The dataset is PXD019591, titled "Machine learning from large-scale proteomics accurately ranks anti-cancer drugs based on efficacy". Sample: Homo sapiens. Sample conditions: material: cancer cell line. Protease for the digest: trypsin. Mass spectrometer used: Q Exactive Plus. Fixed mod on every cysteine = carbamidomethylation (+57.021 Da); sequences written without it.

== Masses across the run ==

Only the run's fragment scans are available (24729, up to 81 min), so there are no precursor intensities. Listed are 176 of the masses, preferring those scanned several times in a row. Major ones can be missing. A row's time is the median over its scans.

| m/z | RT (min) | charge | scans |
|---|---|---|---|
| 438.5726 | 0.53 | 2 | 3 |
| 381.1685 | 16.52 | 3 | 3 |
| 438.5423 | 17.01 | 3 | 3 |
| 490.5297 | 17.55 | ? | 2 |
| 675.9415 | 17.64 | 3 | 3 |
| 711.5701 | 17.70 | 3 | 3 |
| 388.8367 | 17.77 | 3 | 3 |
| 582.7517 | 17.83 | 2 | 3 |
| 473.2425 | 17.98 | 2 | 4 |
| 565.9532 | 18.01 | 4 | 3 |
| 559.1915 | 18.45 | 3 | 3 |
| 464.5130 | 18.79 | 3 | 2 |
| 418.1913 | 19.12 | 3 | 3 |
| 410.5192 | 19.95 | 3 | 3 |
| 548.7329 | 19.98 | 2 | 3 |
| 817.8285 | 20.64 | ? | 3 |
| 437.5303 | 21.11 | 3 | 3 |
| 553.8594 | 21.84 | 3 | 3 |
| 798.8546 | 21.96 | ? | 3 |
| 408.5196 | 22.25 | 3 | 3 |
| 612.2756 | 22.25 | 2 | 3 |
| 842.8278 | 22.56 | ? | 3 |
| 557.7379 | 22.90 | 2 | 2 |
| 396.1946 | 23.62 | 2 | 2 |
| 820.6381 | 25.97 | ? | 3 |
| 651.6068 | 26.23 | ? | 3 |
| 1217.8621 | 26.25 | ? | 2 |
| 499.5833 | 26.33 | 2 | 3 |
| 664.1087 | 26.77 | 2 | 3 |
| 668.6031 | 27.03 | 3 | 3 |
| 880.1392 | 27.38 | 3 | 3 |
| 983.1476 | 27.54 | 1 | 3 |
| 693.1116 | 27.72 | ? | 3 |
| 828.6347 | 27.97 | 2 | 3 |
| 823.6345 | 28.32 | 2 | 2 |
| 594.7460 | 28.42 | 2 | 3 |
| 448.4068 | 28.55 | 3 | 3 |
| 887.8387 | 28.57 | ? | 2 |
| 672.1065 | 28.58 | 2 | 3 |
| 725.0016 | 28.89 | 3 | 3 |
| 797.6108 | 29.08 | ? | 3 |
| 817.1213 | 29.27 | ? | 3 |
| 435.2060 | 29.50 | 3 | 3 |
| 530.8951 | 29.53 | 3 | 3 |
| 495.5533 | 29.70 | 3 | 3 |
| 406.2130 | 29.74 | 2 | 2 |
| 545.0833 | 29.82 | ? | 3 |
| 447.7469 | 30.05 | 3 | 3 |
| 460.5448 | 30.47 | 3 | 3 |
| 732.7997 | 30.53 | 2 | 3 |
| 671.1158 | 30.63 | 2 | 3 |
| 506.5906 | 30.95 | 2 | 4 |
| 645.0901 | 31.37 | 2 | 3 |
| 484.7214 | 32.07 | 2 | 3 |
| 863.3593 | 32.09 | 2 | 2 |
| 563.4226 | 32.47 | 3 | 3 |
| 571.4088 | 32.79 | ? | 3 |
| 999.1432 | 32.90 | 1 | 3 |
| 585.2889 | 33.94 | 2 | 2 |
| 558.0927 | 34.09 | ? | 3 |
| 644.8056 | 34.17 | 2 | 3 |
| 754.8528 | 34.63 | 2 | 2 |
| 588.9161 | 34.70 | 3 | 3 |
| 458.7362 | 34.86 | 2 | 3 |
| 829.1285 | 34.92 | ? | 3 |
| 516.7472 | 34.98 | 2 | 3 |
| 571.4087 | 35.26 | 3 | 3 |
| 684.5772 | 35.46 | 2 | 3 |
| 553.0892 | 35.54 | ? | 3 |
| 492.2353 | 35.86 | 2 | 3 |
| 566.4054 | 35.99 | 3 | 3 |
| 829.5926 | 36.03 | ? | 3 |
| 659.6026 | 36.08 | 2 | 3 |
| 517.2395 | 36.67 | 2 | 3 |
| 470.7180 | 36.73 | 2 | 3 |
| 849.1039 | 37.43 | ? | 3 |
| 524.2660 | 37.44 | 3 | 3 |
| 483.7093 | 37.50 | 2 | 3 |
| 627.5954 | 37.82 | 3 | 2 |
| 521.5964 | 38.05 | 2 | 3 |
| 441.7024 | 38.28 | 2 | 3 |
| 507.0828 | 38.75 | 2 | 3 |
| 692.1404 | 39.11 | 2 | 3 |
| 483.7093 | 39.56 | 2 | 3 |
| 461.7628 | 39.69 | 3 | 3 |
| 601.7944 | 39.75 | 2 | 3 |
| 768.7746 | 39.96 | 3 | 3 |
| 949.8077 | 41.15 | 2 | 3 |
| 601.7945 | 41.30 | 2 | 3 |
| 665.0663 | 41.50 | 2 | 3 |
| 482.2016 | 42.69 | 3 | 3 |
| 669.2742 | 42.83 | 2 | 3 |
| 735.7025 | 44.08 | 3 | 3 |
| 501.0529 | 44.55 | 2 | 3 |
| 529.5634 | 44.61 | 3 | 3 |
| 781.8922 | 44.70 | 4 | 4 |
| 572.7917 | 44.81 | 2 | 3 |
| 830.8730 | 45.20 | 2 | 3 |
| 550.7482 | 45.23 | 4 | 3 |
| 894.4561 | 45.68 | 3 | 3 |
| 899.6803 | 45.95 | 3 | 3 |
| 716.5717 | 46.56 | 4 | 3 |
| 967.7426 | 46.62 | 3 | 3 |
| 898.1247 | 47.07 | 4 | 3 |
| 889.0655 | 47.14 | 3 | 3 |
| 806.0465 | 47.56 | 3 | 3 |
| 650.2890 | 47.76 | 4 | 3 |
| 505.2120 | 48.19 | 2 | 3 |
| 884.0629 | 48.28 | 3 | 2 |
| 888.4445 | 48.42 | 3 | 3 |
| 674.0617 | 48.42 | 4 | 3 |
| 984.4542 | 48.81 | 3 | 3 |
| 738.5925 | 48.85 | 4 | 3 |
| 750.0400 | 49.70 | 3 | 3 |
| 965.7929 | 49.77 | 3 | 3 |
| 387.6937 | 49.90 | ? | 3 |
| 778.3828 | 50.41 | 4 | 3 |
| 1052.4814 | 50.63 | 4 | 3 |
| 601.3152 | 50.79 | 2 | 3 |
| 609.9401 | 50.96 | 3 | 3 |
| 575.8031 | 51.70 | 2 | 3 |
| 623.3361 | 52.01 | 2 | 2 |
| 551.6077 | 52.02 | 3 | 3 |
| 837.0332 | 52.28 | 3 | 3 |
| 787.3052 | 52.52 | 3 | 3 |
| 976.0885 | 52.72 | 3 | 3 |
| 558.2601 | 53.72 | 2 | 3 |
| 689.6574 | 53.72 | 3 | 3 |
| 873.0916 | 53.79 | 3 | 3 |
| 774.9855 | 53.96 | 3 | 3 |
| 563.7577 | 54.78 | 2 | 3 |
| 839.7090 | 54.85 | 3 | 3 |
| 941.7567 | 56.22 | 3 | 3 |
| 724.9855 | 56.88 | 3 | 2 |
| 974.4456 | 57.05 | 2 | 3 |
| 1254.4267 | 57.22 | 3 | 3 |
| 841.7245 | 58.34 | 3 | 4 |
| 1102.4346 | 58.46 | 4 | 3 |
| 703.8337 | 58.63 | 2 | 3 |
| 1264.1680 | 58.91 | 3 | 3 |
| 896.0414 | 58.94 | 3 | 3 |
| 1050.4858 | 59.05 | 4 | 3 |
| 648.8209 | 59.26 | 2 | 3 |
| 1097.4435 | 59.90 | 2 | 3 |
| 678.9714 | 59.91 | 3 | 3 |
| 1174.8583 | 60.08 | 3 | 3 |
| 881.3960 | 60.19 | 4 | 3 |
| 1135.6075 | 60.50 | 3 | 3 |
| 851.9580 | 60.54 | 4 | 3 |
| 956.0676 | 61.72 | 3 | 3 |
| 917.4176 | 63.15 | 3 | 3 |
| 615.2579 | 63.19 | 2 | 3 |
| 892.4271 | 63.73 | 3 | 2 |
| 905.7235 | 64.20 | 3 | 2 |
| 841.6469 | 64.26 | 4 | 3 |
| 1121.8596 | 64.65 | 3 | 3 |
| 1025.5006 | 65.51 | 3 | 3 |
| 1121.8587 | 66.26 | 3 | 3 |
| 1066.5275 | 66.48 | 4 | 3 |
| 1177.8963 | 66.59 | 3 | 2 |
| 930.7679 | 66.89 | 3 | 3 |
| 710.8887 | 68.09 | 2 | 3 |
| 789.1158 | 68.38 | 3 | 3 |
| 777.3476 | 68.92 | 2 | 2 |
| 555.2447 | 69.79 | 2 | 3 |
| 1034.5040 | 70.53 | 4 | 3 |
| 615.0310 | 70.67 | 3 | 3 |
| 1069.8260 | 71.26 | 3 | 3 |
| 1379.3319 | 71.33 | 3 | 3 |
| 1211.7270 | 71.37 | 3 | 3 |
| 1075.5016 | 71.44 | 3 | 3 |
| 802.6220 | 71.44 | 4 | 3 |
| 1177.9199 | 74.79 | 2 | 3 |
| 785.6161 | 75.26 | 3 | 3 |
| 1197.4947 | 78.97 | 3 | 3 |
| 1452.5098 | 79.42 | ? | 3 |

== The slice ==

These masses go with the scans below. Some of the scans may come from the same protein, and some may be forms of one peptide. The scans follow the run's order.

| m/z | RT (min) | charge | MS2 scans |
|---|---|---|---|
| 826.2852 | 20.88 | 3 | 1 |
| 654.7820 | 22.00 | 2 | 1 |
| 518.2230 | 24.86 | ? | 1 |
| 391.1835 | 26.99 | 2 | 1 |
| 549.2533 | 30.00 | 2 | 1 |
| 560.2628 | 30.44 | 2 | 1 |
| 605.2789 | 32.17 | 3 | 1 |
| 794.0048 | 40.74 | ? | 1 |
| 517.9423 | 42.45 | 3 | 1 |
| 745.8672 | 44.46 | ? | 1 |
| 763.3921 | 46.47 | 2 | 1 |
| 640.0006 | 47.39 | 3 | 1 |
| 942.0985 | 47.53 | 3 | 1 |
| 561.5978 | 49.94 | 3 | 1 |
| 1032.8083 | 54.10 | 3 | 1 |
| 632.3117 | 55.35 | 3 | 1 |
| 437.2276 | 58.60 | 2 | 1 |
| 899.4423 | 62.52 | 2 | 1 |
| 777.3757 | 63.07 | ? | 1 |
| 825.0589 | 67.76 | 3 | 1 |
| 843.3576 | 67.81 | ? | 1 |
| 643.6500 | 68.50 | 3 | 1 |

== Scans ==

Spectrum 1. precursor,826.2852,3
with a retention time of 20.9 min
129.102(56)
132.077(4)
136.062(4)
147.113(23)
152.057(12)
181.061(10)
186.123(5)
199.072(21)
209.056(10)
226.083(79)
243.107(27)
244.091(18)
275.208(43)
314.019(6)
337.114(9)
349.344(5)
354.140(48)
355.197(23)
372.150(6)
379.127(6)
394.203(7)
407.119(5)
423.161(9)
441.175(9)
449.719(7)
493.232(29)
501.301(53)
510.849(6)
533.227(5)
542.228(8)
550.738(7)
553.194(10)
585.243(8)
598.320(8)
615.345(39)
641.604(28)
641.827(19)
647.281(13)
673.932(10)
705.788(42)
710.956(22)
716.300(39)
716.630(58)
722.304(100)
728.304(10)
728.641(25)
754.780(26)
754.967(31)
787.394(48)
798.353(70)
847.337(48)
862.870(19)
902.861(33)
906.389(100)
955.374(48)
Interpretation: ENQSEGKGS(+79.97)DS(+79.97)DS(+79.97)EGDNPEKK, probability 0.30; alternatively ENQS(+79.97)EGKGS(+79.97)DSDS(+79.97)EGDNPEKK, probability 0.30; alternatively ENQS(+79.97)EGKGSDS(+79.97)DS(+79.97)EGDNPEKK, probability 0.25
The site of the modification is ambiguous.
Protein: Vacuolar protein sorting-associated protein 4A (VPS4A, Q9UN37)
Labelled peaks (first sequence): 129.102: y1-H2O; 147.113: y1; 226.083: b2-H2O; 244.091: b2; 275.208: y2; 354.140: b3-H2O; 355.197: internal PEK; 372.150: b3; 394.203: y7++; 441.175: b4-H2O; 449.719: y8-H2O++; 493.232: y9-H3PO4++; 501.301: y4; 542.228: y9++; 550.738: y10-H3PO4++; 598.320: y5-NH3; 615.345: y5; 787.394: y7

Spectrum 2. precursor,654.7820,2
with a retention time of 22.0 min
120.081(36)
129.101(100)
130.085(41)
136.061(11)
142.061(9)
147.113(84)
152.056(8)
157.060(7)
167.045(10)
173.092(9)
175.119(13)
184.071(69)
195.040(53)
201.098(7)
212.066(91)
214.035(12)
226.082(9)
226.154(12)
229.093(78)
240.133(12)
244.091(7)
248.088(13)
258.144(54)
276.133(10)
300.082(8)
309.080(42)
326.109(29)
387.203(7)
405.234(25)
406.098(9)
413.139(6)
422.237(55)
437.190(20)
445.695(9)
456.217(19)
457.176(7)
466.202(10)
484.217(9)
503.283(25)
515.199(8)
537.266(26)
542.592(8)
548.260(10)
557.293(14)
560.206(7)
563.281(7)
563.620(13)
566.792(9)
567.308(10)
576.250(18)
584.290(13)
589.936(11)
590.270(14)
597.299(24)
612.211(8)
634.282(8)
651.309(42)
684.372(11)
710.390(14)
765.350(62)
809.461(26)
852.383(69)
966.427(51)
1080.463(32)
Interpretation: NNNNSNNDFQK, probability 0.99
Protein: Thyroid hormone receptor-associated protein 3 (THRAP3, Q9Y2W1)
Labelled peaks: 120.081: immonium F; 129.101: y1-H2O; 130.085: y1-NH3; 147.113: y1; 201.098: a2; 212.066: b2-NH3; 229.093: b2; 258.144: y2-NH3; 276.133: internal FQ; 326.109: b3-NH3; 422.237: y3; 457.176: b4; 537.266: y4; 634.282: y5-NH3; 651.309: y5; 765.350: y6; 852.383: y7; 966.427: y8; 1080.463: y9

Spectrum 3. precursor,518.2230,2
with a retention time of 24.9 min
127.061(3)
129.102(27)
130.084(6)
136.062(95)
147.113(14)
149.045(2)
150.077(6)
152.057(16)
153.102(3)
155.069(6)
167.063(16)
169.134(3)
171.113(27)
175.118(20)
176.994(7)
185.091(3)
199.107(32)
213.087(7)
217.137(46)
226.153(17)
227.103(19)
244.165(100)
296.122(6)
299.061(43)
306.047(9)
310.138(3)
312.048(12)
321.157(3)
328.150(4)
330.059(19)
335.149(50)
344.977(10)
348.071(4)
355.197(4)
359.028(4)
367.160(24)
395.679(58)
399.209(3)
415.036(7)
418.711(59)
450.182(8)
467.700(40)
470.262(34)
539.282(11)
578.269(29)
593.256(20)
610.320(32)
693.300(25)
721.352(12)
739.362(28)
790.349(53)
Interpretation: TPEAS(+79.97)PEPK, probability 0.98
Protein: 26S proteasome non-ATPase regulatory subunit 1 (PSMD1, Q99460)
Labelled peaks: 129.102: y1-H2O; 130.084: y1-NH3; 147.113: y1; 171.113: a2; 199.107: b2; 226.153: y2-H2O; 244.165: y2; 310.138: b3-H2O; 328.150: b3; 355.197: y3-H2O; 418.711: y8-H3PO4++; 467.700: y8++; 470.262: y4; 539.282: y5-H3PO4; 610.320: y6-H3PO4; 739.362: y7-H3PO4

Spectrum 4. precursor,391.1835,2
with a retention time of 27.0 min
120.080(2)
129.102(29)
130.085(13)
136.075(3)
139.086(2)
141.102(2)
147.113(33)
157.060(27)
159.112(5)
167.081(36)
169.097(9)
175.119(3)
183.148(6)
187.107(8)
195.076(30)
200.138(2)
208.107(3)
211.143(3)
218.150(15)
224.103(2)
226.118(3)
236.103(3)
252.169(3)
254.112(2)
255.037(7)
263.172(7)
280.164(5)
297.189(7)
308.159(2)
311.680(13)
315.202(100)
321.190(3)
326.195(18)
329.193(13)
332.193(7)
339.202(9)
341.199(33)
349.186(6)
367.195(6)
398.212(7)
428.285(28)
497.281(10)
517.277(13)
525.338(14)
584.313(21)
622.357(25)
Interpretation: no confident match

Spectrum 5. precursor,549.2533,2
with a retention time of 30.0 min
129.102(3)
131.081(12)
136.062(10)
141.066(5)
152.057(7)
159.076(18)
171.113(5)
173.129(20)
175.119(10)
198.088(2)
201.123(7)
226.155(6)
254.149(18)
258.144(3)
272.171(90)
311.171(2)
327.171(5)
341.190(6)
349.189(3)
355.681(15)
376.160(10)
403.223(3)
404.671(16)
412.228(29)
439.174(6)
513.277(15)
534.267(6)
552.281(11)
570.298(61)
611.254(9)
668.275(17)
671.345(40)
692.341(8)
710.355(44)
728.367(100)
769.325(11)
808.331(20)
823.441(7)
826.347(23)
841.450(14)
Interpretation: ASLGTGTAS(+79.97)PR, probability 0.99
Protein: Bridging integrator 2 (BIN2, Q9UBW5)
Labelled peaks: 131.081: a2; 141.066: b2-H2O; 159.076: b2; 171.113: internal LG; 173.129: internal SL-CO; 175.119: y1; 201.123: internal SL; 254.149: b3-H2O; 258.144: internal SLG; 272.171: y2; 311.171: b4-H2O; 341.190: y3-H3PO4; 376.160: y7-H2O++; 404.671: y8-H2O++; 412.228: y4-H3PO4; 439.174: y3; 513.277: y5-H3PO4; 611.254: y5; 668.275: y6; 671.345: y7-H3PO4; 769.325: y7; 808.331: b9-H2O; 841.450: y9-H3PO4

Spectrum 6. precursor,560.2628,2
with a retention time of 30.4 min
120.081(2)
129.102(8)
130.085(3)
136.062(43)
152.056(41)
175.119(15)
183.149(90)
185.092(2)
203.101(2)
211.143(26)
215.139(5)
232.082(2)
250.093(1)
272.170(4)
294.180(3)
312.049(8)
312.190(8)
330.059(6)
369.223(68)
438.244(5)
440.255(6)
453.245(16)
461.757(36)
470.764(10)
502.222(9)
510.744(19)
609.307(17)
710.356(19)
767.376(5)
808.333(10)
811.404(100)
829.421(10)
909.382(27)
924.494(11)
Interpretation: PITTGNS(+79.97)PPR, probability 0.99
Protein: Replication protein A 70 kDa DNA-binding subunit (RPA1, P27694)
Labelled peaks: 175.119: y1; 183.149: a2; 185.092: internal TT-H2O; 203.101: internal TT; 211.143: b2; 215.139: internal IT; 272.170: y2; 294.180: b3-H2O; 312.190: b3; 369.223: y3; 438.244: y4-H3PO4; 609.307: y6-H3PO4; 710.356: y7-H3PO4; 808.333: y7; 811.404: y8-H3PO4; 909.382: y8; 924.494: y9-H3PO4

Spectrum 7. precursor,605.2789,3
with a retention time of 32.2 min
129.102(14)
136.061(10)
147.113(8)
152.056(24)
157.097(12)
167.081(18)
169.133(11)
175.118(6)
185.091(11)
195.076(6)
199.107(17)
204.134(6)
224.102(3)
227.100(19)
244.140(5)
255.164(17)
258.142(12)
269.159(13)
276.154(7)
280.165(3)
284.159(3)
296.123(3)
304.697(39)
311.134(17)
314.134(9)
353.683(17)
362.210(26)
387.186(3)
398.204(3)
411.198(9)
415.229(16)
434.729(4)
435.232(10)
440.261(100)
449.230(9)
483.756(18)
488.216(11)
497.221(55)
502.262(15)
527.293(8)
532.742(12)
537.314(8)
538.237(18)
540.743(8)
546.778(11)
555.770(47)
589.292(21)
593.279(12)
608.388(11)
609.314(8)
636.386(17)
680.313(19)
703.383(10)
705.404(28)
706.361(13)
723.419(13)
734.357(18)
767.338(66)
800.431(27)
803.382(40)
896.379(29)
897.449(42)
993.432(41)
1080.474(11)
Interpretation: SRLT(+79.97)PVSPESSSTEEK, probability 0.95
Protein: Sequestosome-1 (SQSTM1, Q13501)
Labelled peaks: 129.102: y1-H2O; 147.113: y1; 157.097: internal SP-CO; 167.081: internal SP-H2O; 185.091: internal SP; 244.140: b2; 258.142: y2-H2O; 269.159: b5-H3PO4++; 276.154: y2; 284.159: internal PVS; 296.123: internal SPE-H2O; 314.134: internal SPE; 362.210: b7-H3PO4++; 387.186: y3-H2O; 411.198: b7++; 440.261: b4-H3PO4; 488.216: y9-H2O++; 497.221: y9++; 537.314: b5-H3PO4; 538.237: b4; 540.743: y10++; 593.279: y5; 636.386: b6-H3PO4; 680.313: y6; 706.361: a6; 723.419: b7-H3PO4; 734.357: b6; 767.338: y7; 803.382: b7-H2O; 896.379: y8; 993.432: y9; 1080.474: y10

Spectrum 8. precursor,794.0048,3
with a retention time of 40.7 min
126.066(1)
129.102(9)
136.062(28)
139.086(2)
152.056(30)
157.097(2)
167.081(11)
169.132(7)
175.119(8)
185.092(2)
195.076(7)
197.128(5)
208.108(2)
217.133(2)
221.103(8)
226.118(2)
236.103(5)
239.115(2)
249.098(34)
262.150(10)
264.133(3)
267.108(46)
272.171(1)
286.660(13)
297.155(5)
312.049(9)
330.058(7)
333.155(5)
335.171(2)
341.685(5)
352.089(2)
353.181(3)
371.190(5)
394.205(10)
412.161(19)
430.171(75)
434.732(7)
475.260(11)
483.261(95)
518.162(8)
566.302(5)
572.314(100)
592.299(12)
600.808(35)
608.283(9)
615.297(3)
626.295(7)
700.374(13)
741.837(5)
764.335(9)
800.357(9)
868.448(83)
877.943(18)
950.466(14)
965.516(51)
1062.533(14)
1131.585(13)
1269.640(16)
Interpretation: EHYPVSSPSS(+79.97)PS(+79.97)PPAQPGGVSR, probability 0.70; alternatively EHYPVSSPS(+79.97)SPS(+79.97)PPAQPGGVSR, probability 0.20; alternatively EHYPVSSPS(+79.97)S(+79.97)PSPPAQPGGVSR, probability 0.05
The site of the modification is ambiguous.
Protein: Ankyrin repeat domain-containing protein 17 (ANKRD17, O75179)
Labelled peaks (first sequence): 129.102: internal GV-CO; 157.097: internal GV; 167.081: internal SP-H2O; 169.132: internal PV-CO; 175.119: y1; 185.092: internal SP; 197.128: internal PV; 226.118: internal QP; 239.115: a2; 249.098: b2-H2O; 262.150: y2; 267.108: b2; 286.660: y6++; 297.155: internal PAQ; 341.685: y7-H2O++; 352.089: internal PSS(+79.97); 371.190: internal PVSS; 394.205: internal PPAQ; 412.161: b3-H2O; 430.171: b3; 434.732: y9++; 475.260: y5; 483.261: y10++; 566.302: y12-H3PO4++; 572.314: y6; 608.283: b5-H2O; 626.295: b5; 700.374: y7; 741.837: y15-H3PO4++; 800.357: b7; 965.516: y10; 1131.585: y12-H3PO4

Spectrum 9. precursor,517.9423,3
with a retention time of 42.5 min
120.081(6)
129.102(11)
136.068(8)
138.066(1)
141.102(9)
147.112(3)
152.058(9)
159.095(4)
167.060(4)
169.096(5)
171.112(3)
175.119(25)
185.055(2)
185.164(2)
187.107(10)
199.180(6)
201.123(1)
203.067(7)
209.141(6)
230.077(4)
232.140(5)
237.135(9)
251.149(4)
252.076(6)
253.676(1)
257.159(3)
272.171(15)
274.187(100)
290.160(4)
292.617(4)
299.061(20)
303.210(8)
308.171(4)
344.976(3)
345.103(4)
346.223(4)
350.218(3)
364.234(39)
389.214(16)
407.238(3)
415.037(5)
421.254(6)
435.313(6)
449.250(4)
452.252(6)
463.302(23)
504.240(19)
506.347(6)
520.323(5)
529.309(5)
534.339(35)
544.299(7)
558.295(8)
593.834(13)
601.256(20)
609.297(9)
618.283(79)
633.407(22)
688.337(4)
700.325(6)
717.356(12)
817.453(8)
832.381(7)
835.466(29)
Interpretation: LLHVAVSDVNDDVR, probability 0.99
Protein: 26S proteasome non-ATPase regulatory subunit 1 (PSMD1, Q99460)
Labelled peaks: 169.096: internal VS-H2O; 171.112: internal VA; 175.119: y1; 185.055: internal SD-H2O; 187.107: internal VS; 199.180: a2; 203.067: internal SD; 209.141: internal HV-CO; 230.077: internal ND; 237.135: internal HV; 251.149: internal LH; 257.159: y2-NH3; 274.187: y2; 308.171: internal HVA; 345.103: internal NDD; 346.223: b3-H2O; 350.218: internal LHV; 364.234: b3; 389.214: y3; 407.238: internal HVAV; 421.254: internal LHVA; 463.302: b4; 504.240: y4; 506.347: a5; 534.339: b5; 601.256: y5-NH3; 618.283: y5; 633.407: b6; 700.325: y6-NH3; 717.356: y6; 817.453: b8-H2O; 832.381: y7; 835.466: b8

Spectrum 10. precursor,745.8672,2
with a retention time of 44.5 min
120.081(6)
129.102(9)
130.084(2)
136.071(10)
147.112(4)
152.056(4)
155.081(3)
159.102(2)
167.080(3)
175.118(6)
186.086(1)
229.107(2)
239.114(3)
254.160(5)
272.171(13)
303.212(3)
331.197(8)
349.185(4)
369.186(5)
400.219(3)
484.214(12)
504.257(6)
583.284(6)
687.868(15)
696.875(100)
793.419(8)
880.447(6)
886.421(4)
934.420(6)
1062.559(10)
Interpretation: RPDDVPLSLS(+79.97)PSK, probability 0.98
Protein: Leucine-rich repeat and WD repeat-containing protein 1 (LRWD1, Q9UFC0)
Labelled peaks: 129.102: y1-H2O; 130.084: y1-NH3; 147.112: y1; 254.160: b2; 331.197: y3; 369.186: b3; 400.219: y4-H3PO4; 484.214: b4; 504.257: y9++; 583.284: b5; 696.875: precursor-H3PO4++; 793.419: b7; 880.447: b8; 1062.559: b10-H3PO4

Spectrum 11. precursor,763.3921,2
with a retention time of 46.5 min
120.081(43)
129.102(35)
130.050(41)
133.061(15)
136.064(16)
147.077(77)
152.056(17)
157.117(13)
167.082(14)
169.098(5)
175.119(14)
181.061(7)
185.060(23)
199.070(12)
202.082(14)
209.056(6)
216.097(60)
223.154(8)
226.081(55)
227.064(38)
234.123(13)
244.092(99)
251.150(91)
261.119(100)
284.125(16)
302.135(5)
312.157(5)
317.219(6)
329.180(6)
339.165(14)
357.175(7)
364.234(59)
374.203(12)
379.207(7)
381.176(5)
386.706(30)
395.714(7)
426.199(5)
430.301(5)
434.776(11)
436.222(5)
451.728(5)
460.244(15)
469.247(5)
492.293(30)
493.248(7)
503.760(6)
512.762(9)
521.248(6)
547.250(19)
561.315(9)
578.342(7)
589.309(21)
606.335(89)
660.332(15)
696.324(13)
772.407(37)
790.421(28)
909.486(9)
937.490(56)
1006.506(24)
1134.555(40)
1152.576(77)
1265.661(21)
Interpretation: LHIQNPSFSQINQ, probability 0.99
Protein: Tubulin gamma-2 chain (TUBG2, Q9NRH3) (or a close relative)
Labelled peaks: 120.081: immonium F; 130.050: y1-NH3; 147.077: y1; 216.097: internal SQ; 223.154: a2; 244.092: y2-NH3; 251.150: b2; 261.119: y2; 329.180: internal SQI; 357.175: y3-NH3; 364.234: b3; 374.203: y3; 379.207: internal HIQ; 386.706: b7-H2O++; 395.714: b7++; 460.244: b8-H2O++; 469.247: b8++; 492.293: b4; 493.248: internal HIQN; 503.760: b9-H2O++; 512.762: b9++; 547.250: internal PSFSQ; 578.342: a5; 589.309: b5-NH3; 606.335: b5; 660.332: internal PSFSQI; 772.407: b7-H2O; 790.421: b7; 937.490: b8; 1006.506: b9-H2O; 1134.555: b10-H2O; 1152.576: b10; 1265.661: b11

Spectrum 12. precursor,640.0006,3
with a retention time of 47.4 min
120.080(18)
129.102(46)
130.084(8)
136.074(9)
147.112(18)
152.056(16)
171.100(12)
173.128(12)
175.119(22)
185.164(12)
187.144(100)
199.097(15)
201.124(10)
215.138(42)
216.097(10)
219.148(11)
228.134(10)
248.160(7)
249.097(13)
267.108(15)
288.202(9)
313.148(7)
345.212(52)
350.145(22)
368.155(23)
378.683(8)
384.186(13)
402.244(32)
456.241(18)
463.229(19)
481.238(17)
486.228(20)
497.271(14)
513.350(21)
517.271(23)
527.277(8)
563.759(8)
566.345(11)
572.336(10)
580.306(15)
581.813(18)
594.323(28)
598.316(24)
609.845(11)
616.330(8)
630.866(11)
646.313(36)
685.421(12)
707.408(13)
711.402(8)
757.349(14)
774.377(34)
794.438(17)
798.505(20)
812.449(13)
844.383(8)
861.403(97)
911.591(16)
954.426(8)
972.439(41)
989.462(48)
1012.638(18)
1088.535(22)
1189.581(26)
Interpretation: TLTGTAALTVQSQEDNLR, probability 0.99
Protein: Leukotriene A-4 hydrolase (LTA4H, P09960)
Labelled peaks: 173.128: internal TV-CO; 175.119: y1; 187.144: a2; 201.124: internal TV; 215.138: b2; 216.097: internal QS; 228.134: internal VQ; 288.202: y2; 378.683: y6-H2O++; 402.244: y3; 456.241: b5-H2O; 486.228: y8-H2O++; 517.271: y4; 527.277: b6-H2O; 598.316: b7-H2O; 616.330: b7; 646.313: y5; 711.402: b8-H2O; 757.349: y6-NH3; 774.377: y6; 812.449: b9-H2O; 844.383: y7-NH3; 861.403: y7; 972.439: y8-NH3; 989.462: y8; 1088.535: y9; 1189.581: y10

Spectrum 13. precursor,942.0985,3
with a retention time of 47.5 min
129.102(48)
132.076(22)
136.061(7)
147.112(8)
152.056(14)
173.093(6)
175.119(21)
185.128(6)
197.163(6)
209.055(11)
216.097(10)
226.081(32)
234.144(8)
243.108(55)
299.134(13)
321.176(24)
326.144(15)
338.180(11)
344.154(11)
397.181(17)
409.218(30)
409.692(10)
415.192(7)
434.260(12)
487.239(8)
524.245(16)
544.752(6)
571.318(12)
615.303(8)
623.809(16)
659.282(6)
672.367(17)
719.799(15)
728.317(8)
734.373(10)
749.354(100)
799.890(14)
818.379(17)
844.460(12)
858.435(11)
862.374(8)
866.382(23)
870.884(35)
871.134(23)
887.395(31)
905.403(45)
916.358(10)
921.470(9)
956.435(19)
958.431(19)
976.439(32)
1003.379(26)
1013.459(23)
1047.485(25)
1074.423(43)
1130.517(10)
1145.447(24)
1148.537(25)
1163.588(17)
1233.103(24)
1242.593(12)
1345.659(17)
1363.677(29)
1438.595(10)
Interpretation: NQTALDALHAQTVSQTAASS(+79.97)PQDAYR, probability 0.99
Protein: Histone-lysine N-methyltransferase, H3 lysine-79 specific (DOT1L, Q8TEK3)
Labelled peaks: 173.093: internal TA; 175.119: y1; 185.128: internal AL; 216.097: internal SQ; 226.081: b2-NH3; 243.108: b2; 326.144: b3-H2O; 338.180: y2; 344.154: b3; 397.181: b4-H2O; 409.218: y3; 409.692: y7-H3PO4++; 415.192: b4; 524.245: y4; 623.809: b12-H2O++; 749.354: y6; 818.379: y7-H3PO4; 905.403: y8-H3PO4; 916.358: y7; 976.439: y9-H3PO4; 1003.379: y8; 1047.485: y10-H3PO4; 1074.423: y9; 1145.447: y10; 1148.537: y11-H3PO4; 1163.588: b11; 1242.593: y24-H3PO4++; 1363.677: b13

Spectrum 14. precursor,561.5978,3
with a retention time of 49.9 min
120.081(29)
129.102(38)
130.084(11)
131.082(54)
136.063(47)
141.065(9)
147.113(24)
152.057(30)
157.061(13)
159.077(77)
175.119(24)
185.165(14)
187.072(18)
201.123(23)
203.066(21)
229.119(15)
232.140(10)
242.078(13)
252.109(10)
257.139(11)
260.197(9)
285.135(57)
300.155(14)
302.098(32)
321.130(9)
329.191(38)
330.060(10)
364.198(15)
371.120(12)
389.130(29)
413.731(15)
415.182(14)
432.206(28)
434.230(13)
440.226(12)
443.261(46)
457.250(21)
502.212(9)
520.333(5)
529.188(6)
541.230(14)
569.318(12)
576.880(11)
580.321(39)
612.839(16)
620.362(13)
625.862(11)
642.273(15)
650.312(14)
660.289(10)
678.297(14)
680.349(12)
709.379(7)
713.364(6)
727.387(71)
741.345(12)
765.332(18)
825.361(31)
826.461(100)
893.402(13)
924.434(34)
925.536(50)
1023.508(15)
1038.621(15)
Interpretation: TGSDADLVVFHNS(+79.97)LK, probability 0.99
Protein: 2'-5'-oligoadenylate synthase 2 (OAS2, P29728)
Labelled peaks: 120.081: immonium F; 129.102: y1-H2O; 130.084: y1-NH3; 131.082: a2; 141.065: b2-H2O; 147.113: y1; 159.077: b2; 187.072: internal DA; 201.123: internal DL-CO; 203.066: internal SD; 229.119: internal DL; 252.109: internal HN; 257.139: internal FH-CO; 260.197: y2; 285.135: internal FH; 300.155: internal ADL; 302.098: internal DAD; 364.198: y6-H3PO4++; 389.130: internal SDAD; 413.731: y7-H3PO4++; 415.182: internal DADL; 443.261: y4-H3PO4; 529.188: b6-H2O; 580.321: y5-H3PO4; 612.839: y11-H3PO4++; 642.273: b7-H2O; 660.289: b7; 678.297: y5; 727.387: y6-H3PO4; 741.345: b8-H2O; 825.361: y6; 826.461: y7-H3PO4; 924.434: y7; 925.536: y8-H3PO4; 1023.508: y8; 1038.621: y9-H3PO4

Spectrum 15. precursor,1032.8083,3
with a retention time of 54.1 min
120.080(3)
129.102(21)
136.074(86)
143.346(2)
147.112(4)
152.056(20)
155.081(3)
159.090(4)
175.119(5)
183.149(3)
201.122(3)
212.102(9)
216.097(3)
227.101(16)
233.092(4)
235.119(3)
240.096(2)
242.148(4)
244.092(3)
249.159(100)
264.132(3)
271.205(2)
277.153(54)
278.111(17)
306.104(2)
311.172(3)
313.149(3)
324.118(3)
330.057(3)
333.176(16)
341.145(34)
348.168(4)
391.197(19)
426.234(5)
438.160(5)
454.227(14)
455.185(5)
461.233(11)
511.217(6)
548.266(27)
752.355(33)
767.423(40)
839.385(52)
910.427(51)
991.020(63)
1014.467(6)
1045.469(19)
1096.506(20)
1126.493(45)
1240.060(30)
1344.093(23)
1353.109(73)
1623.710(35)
Interpretation: LYNPENIYLSEHGGGAGNNWASGFSQGEK, probability 0.90
Protein: Tubulin gamma-2 chain (TUBG2, Q9NRH3) (or a close relative)
Labelled peaks: 120.080: immonium F; 129.102: y1-H2O; 136.074: immonium Y; 147.112: y1; 159.090: immonium W; 201.122: internal LS; 212.102: internal NP; 216.097: internal SQ; 227.101: internal PE; 244.092: internal EN; 249.159: a2; 277.153: b2; 278.111: internal YN; 333.176: y3; 341.145: internal NPE; 348.168: y6++; 391.197: b3; 454.227: internal PENI; 455.185: internal NPEN; 461.233: y4; 548.266: y5; 752.355: y7; 839.385: y8; 910.427: y9; 1045.469: y21++; 1096.506: y10; 1623.710: y17

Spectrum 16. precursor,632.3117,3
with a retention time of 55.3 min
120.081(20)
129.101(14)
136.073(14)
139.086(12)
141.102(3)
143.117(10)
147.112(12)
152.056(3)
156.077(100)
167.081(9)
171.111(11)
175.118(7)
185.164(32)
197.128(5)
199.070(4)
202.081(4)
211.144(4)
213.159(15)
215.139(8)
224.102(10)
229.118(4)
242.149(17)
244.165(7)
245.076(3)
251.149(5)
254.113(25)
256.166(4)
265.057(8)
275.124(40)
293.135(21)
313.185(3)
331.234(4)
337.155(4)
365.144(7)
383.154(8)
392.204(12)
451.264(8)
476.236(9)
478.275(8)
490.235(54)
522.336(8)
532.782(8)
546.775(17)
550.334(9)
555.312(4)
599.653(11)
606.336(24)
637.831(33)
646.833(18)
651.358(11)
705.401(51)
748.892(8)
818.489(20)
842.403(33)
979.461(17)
Interpretation: S(+79.97)PSELFAQHIVTIVHH, probability 0.99
Protein: Thyroid hormone receptor-associated protein 3 (THRAP3, Q9Y2W1)
Labelled peaks: 120.081: immonium F; 156.077: y1; 167.081: b2-H3PO4; 185.164: internal IV-CO; 197.128: internal TI-H2O; 213.159: internal IV; 215.139: internal TI; 251.149: internal HI; 254.113: b3-H3PO4; 265.057: b2; 275.124: y2-H2O; 293.135: y2; 383.154: b4-H3PO4; 392.204: y3; 451.264: internal HIVT; 478.275: y8++; 490.235: b9-H3PO4++; 546.775: b10-H3PO4++; 599.653: precursor-H3PO4+++; 606.336: y5; 646.833: b12-H3PO4++; 651.358: y11++; 705.401: y6; 818.489: y7; 842.403: b8-H3PO4; 979.461: b9-H3PO4

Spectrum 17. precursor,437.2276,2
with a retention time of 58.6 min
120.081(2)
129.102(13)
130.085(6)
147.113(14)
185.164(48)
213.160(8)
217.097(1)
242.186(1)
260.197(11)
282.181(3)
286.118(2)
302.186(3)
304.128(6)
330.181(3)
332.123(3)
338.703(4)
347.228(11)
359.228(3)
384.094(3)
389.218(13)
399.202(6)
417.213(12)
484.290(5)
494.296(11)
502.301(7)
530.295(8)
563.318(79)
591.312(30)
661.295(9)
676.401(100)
Interpretation: VLS(+79.97)FSLK, probability 0.99
Protein: 2'-5'-oligoadenylate synthase 2 (OAS2, P29728)
Labelled peaks: 120.081: immonium F; 129.102: y1-H2O; 130.085: y1-NH3; 147.113: y1; 185.164: a2; 213.160: b2; 242.186: y2-H2O; 260.197: y2; 282.181: b3-H3PO4; 338.703: y6-H3PO4++; 347.228: y3; 494.296: y4; 563.318: y5-H3PO4; 661.295: y5; 676.401: y6-H3PO4

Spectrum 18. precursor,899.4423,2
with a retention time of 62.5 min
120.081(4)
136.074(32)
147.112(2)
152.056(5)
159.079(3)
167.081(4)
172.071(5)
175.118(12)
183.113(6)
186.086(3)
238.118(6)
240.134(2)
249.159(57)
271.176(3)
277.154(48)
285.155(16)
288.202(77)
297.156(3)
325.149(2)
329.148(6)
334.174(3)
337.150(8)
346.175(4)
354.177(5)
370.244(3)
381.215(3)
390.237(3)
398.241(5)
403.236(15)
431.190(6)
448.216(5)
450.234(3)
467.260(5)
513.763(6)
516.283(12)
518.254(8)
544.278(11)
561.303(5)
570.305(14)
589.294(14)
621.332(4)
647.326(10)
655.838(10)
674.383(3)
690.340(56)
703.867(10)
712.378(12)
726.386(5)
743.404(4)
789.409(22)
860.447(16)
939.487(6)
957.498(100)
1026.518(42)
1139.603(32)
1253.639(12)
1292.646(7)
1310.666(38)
Interpretation: LYIGNLS(+79.97)PAVTADDLR, probability 0.99
Protein: Insulin-like growth factor 2 mRNA-binding protein 2 (IGF2BP2, Q9Y6M1)
Labelled peaks: 136.074: immonium Y; 172.071: internal GN; 175.118: y1; 249.159: a2; 271.176: y2-NH3; 277.154: b2; 285.155: internal IGN; 288.202: y2; 334.174: internal YIG; 390.237: b3; 398.241: internal IGNL; 448.216: internal YIGN; 513.763: y10-H3PO4++; 518.254: y4; 544.278: b5-NH3; 561.303: b5; 570.305: y11-H3PO4++; 589.294: y5; 655.838: y13-H3PO4++; 674.383: b6; 690.340: y6; 712.378: y14-H3PO4++; 743.404: b7-H3PO4; 789.409: y7; 860.447: y8; 939.487: y9-H2O; 957.498: y9; 1026.518: y10-H3PO4; 1139.603: y11-H3PO4; 1253.639: y12-H3PO4; 1310.666: y13-H3PO4

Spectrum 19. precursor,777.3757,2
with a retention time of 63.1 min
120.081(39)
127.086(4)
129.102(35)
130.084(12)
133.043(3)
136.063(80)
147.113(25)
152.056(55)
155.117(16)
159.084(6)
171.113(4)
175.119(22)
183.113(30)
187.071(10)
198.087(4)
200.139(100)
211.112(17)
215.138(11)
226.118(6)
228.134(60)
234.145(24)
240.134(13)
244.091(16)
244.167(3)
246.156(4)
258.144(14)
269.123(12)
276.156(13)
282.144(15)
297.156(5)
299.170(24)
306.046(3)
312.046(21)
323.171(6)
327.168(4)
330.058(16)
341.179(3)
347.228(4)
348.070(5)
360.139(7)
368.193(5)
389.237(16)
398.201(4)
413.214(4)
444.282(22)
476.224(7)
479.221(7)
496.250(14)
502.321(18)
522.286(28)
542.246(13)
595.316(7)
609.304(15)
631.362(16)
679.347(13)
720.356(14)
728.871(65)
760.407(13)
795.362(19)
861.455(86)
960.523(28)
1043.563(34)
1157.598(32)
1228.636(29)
Interpretation: NLANT(+79.97)VTEEILEK, probability 0.99
Protein: Heterogeneous nuclear ribonucleoprotein Q (SYNCRIP, O60506)
Labelled peaks: 129.102: y1-H2O; 147.113: y1; 200.139: a2; 228.134: b2; 258.144: y2-H2O; 276.156: y2; 282.144: b3-NH3; 299.170: b3; 360.139: internal TEE; 389.237: y3; 413.214: b4; 496.250: b5-H3PO4; 502.321: y4; 522.286: y9-H3PO4++; 595.316: b6-H3PO4; 631.362: y5; 720.356: y12++; 760.407: y6; 861.455: y7; 960.523: y8; 1043.563: y9-H3PO4; 1157.598: y10-H3PO4; 1228.636: y11-H3PO4

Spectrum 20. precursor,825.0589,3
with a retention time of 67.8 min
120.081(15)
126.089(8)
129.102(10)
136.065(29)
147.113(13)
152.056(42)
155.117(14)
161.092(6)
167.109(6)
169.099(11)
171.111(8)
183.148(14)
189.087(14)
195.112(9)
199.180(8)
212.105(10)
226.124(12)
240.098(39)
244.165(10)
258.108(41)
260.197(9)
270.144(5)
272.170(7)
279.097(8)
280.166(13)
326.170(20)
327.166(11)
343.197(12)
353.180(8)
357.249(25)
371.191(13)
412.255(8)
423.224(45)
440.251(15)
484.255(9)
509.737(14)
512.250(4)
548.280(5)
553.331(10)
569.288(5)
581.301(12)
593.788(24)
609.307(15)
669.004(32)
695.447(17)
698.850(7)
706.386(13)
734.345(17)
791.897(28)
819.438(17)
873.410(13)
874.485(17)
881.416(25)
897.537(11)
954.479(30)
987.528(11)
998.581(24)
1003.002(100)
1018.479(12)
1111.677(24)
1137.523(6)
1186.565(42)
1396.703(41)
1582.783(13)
Interpretation: TSS(+79.97)LPPLDWPLPAHFGQCELK, probability 0.90; alternatively TS(+79.97)SLPPLDWPLPAHFGQCELK, probability 0.05
The site of the modification is ambiguous.
Protein: Nuclear factor of activated T-cells, cytoplasmic 3 (NFATC3, Q12968)
Labelled peaks (first sequence): 120.081: immonium F; 129.102: y1-H2O; 147.113: y1; 161.092: a2; 169.099: internal PA; 189.087: b2; 195.112: internal PP; 258.108: b3-H3PO4; 260.197: y2; 326.170: internal PLD; 371.191: b4-H3PO4; 423.224: internal PPLD; 509.737: y8++; 512.250: internal PLDW; 593.788: y10++; 609.307: internal PPLDW; 698.850: y12++; 734.345: y6; 791.897: y13++; 881.416: y7; 954.479: y16++; 1003.002: y17++; 1018.479: y8; 1186.565: y10; 1396.703: y12; 1582.783: y13

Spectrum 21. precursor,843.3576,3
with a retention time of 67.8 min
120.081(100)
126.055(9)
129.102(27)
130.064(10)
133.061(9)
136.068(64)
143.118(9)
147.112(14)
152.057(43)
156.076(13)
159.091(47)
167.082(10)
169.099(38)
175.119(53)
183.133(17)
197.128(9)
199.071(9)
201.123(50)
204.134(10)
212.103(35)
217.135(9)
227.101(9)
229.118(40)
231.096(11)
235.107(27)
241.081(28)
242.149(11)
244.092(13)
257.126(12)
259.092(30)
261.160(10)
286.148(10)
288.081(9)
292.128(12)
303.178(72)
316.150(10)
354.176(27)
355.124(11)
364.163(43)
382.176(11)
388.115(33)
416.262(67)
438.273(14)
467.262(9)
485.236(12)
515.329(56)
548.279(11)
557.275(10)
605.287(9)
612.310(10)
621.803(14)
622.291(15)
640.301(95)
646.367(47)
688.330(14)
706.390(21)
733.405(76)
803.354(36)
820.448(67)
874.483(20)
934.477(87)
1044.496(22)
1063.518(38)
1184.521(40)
Interpretation: FSFLAS(+79.97)DTEEEEENSSMVLGAR, probability 0.65; alternatively FSFLASDT(+79.97)EEEEENSSMVLGAR, probability 0.30
The site of the modification is ambiguous.
Protein: Histone-lysine N-methyltransferase SETD1A (SETD1A, O15047)
Labelled peaks (first sequence): 120.081: immonium F; 175.119: y1; 231.096: internal TE; 235.107: b2; 241.081: internal EE-H2O; 242.149: internal LGA; 244.092: internal EN; 259.092: internal EE; 261.160: internal FL; 286.148: y3-NH3; 303.178: y3; 364.163: b3-H2O; 382.176: b3; 416.262: y4; 515.329: y5; 646.367: y6; 733.405: y7; 934.477: y9; 1063.518: y10

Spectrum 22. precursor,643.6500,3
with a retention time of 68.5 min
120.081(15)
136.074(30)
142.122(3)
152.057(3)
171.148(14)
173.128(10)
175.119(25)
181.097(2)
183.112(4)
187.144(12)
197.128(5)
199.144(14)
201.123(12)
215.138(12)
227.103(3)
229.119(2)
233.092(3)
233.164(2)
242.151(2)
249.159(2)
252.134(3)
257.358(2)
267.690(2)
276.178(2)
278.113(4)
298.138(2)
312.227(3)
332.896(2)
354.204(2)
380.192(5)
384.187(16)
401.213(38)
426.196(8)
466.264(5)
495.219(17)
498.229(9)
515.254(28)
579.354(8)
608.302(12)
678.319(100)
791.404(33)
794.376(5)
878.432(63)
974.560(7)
Interpretation: ITISS(+79.97)LQDLSIYNPER, probability 0.45; alternatively ITIS(+79.97)SLQDLSIYNPER, probability 0.40
The site of the modification is ambiguous.
Protein: Insulin-like growth factor 2 mRNA-binding protein 2 (IGF2BP2, Q9Y6M1)
Labelled peaks (first sequence): 136.074: immonium Y; 173.128: internal IS-CO; 175.119: y1; 183.112: internal IS-H2O; 187.144: a2; 197.128: b2-H2O; 201.123: internal IS; 215.138: b2; 227.103: internal PE; 229.119: internal DL; 242.151: internal LQ; 278.113: internal YN; 384.187: y3-NH3; 401.213: y3; 498.229: y4-NH3; 515.254: y4; 678.319: y5; 791.404: y6; 878.432: y7

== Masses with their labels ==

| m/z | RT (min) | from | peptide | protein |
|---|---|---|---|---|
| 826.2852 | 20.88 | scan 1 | ENQSEGKGS(+79.97)DS(+79.97)DS(+79.97)EGDNPEKK (site uncertain) | VPS4A |
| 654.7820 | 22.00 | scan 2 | NNNNSNNDFQK | THRAP3 |
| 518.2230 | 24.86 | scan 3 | TPEAS(+79.97)PEPK | PSMD1 |
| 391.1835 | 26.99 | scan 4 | not assigned | - |
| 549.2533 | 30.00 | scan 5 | ASLGTGTAS(+79.97)PR | BIN2 |
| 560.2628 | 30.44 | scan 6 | PITTGNS(+79.97)PPR | RPA1 |
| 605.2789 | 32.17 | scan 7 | SRLT(+79.97)PVSPESSSTEEK | SQSTM1 |
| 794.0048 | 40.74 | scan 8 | EHYPVSSPSS(+79.97)PS(+79.97)PPAQPGGVSR (site uncertain) | ANKRD17 |
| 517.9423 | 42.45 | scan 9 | LLHVAVSDVNDDVR | PSMD1 |
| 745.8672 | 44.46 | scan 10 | RPDDVPLSLS(+79.97)PSK | LRWD1 |
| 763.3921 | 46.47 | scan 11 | LHIQNPSFSQINQ | TUBG2 (or a close relative) |
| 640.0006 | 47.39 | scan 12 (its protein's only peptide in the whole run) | TLTGTAALTVQSQEDNLR | LTA4H (rests on one peptide) |
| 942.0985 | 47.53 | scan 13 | NQTALDALHAQTVSQTAASS(+79.97)PQDAYR | DOT1L |
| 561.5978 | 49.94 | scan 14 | TGSDADLVVFHNS(+79.97)LK | OAS2 |
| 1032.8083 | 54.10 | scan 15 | LYNPENIYLSEHGGGAGNNWASGFSQGEK | TUBG2 (or a close relative) |
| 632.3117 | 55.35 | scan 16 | S(+79.97)PSELFAQHIVTIVHH | THRAP3 |
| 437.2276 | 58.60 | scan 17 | VLS(+79.97)FSLK | OAS2 |
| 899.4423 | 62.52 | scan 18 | LYIGNLS(+79.97)PAVTADDLR | IGF2BP2 |
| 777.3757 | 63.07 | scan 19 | NLANT(+79.97)VTEEILEK | SYNCRIP |
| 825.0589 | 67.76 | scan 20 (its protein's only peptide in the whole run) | TSS(+79.97)LPPLDWPLPAHFGQCELK (site uncertain) | NFATC3 (rests on one peptide) |
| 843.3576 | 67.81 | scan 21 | FSFLAS(+79.97)DTEEEEENSSMVLGAR (site uncertain) | SETD1A |
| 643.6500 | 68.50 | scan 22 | ITISS(+79.97)LQDLSIYNPER (site uncertain) | IGF2BP2 |

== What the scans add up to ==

- Scans 2 and 16: 2 peptides of Thyroid hormone receptor-associated protein 3 (THRAP3, Q9Y2W1). These scans cover residues 622-637 and 852-862 of its 955 residues.
- Scans 3 and 9: 2 peptides of 26S proteasome non-ATPase regulatory subunit 1 (PSMD1, Q99460). These scans cover residues 311-319 and 602-615 of its 953 residues.
- Scans 11 and 15: 2 peptides of Tubulin gamma-2 chain (TUBG2, Q9NRH3). These scans cover residues 85-113 and 218-230 of its 451 residues. Each could also come from a close relative.
- Scans 14 and 17: 2 peptides of 2'-5'-oligoadenylate synthase 2 (OAS2, P29728). These scans cover residues 405-419 and 464-470 of its 719 residues.
- Scans 18 and 22: 2 peptides of Insulin-like growth factor 2 mRNA-binding protein 2 (IGF2BP2, Q9Y6M1). These scans cover residues 5-20 and 308-323 of its 599 residues.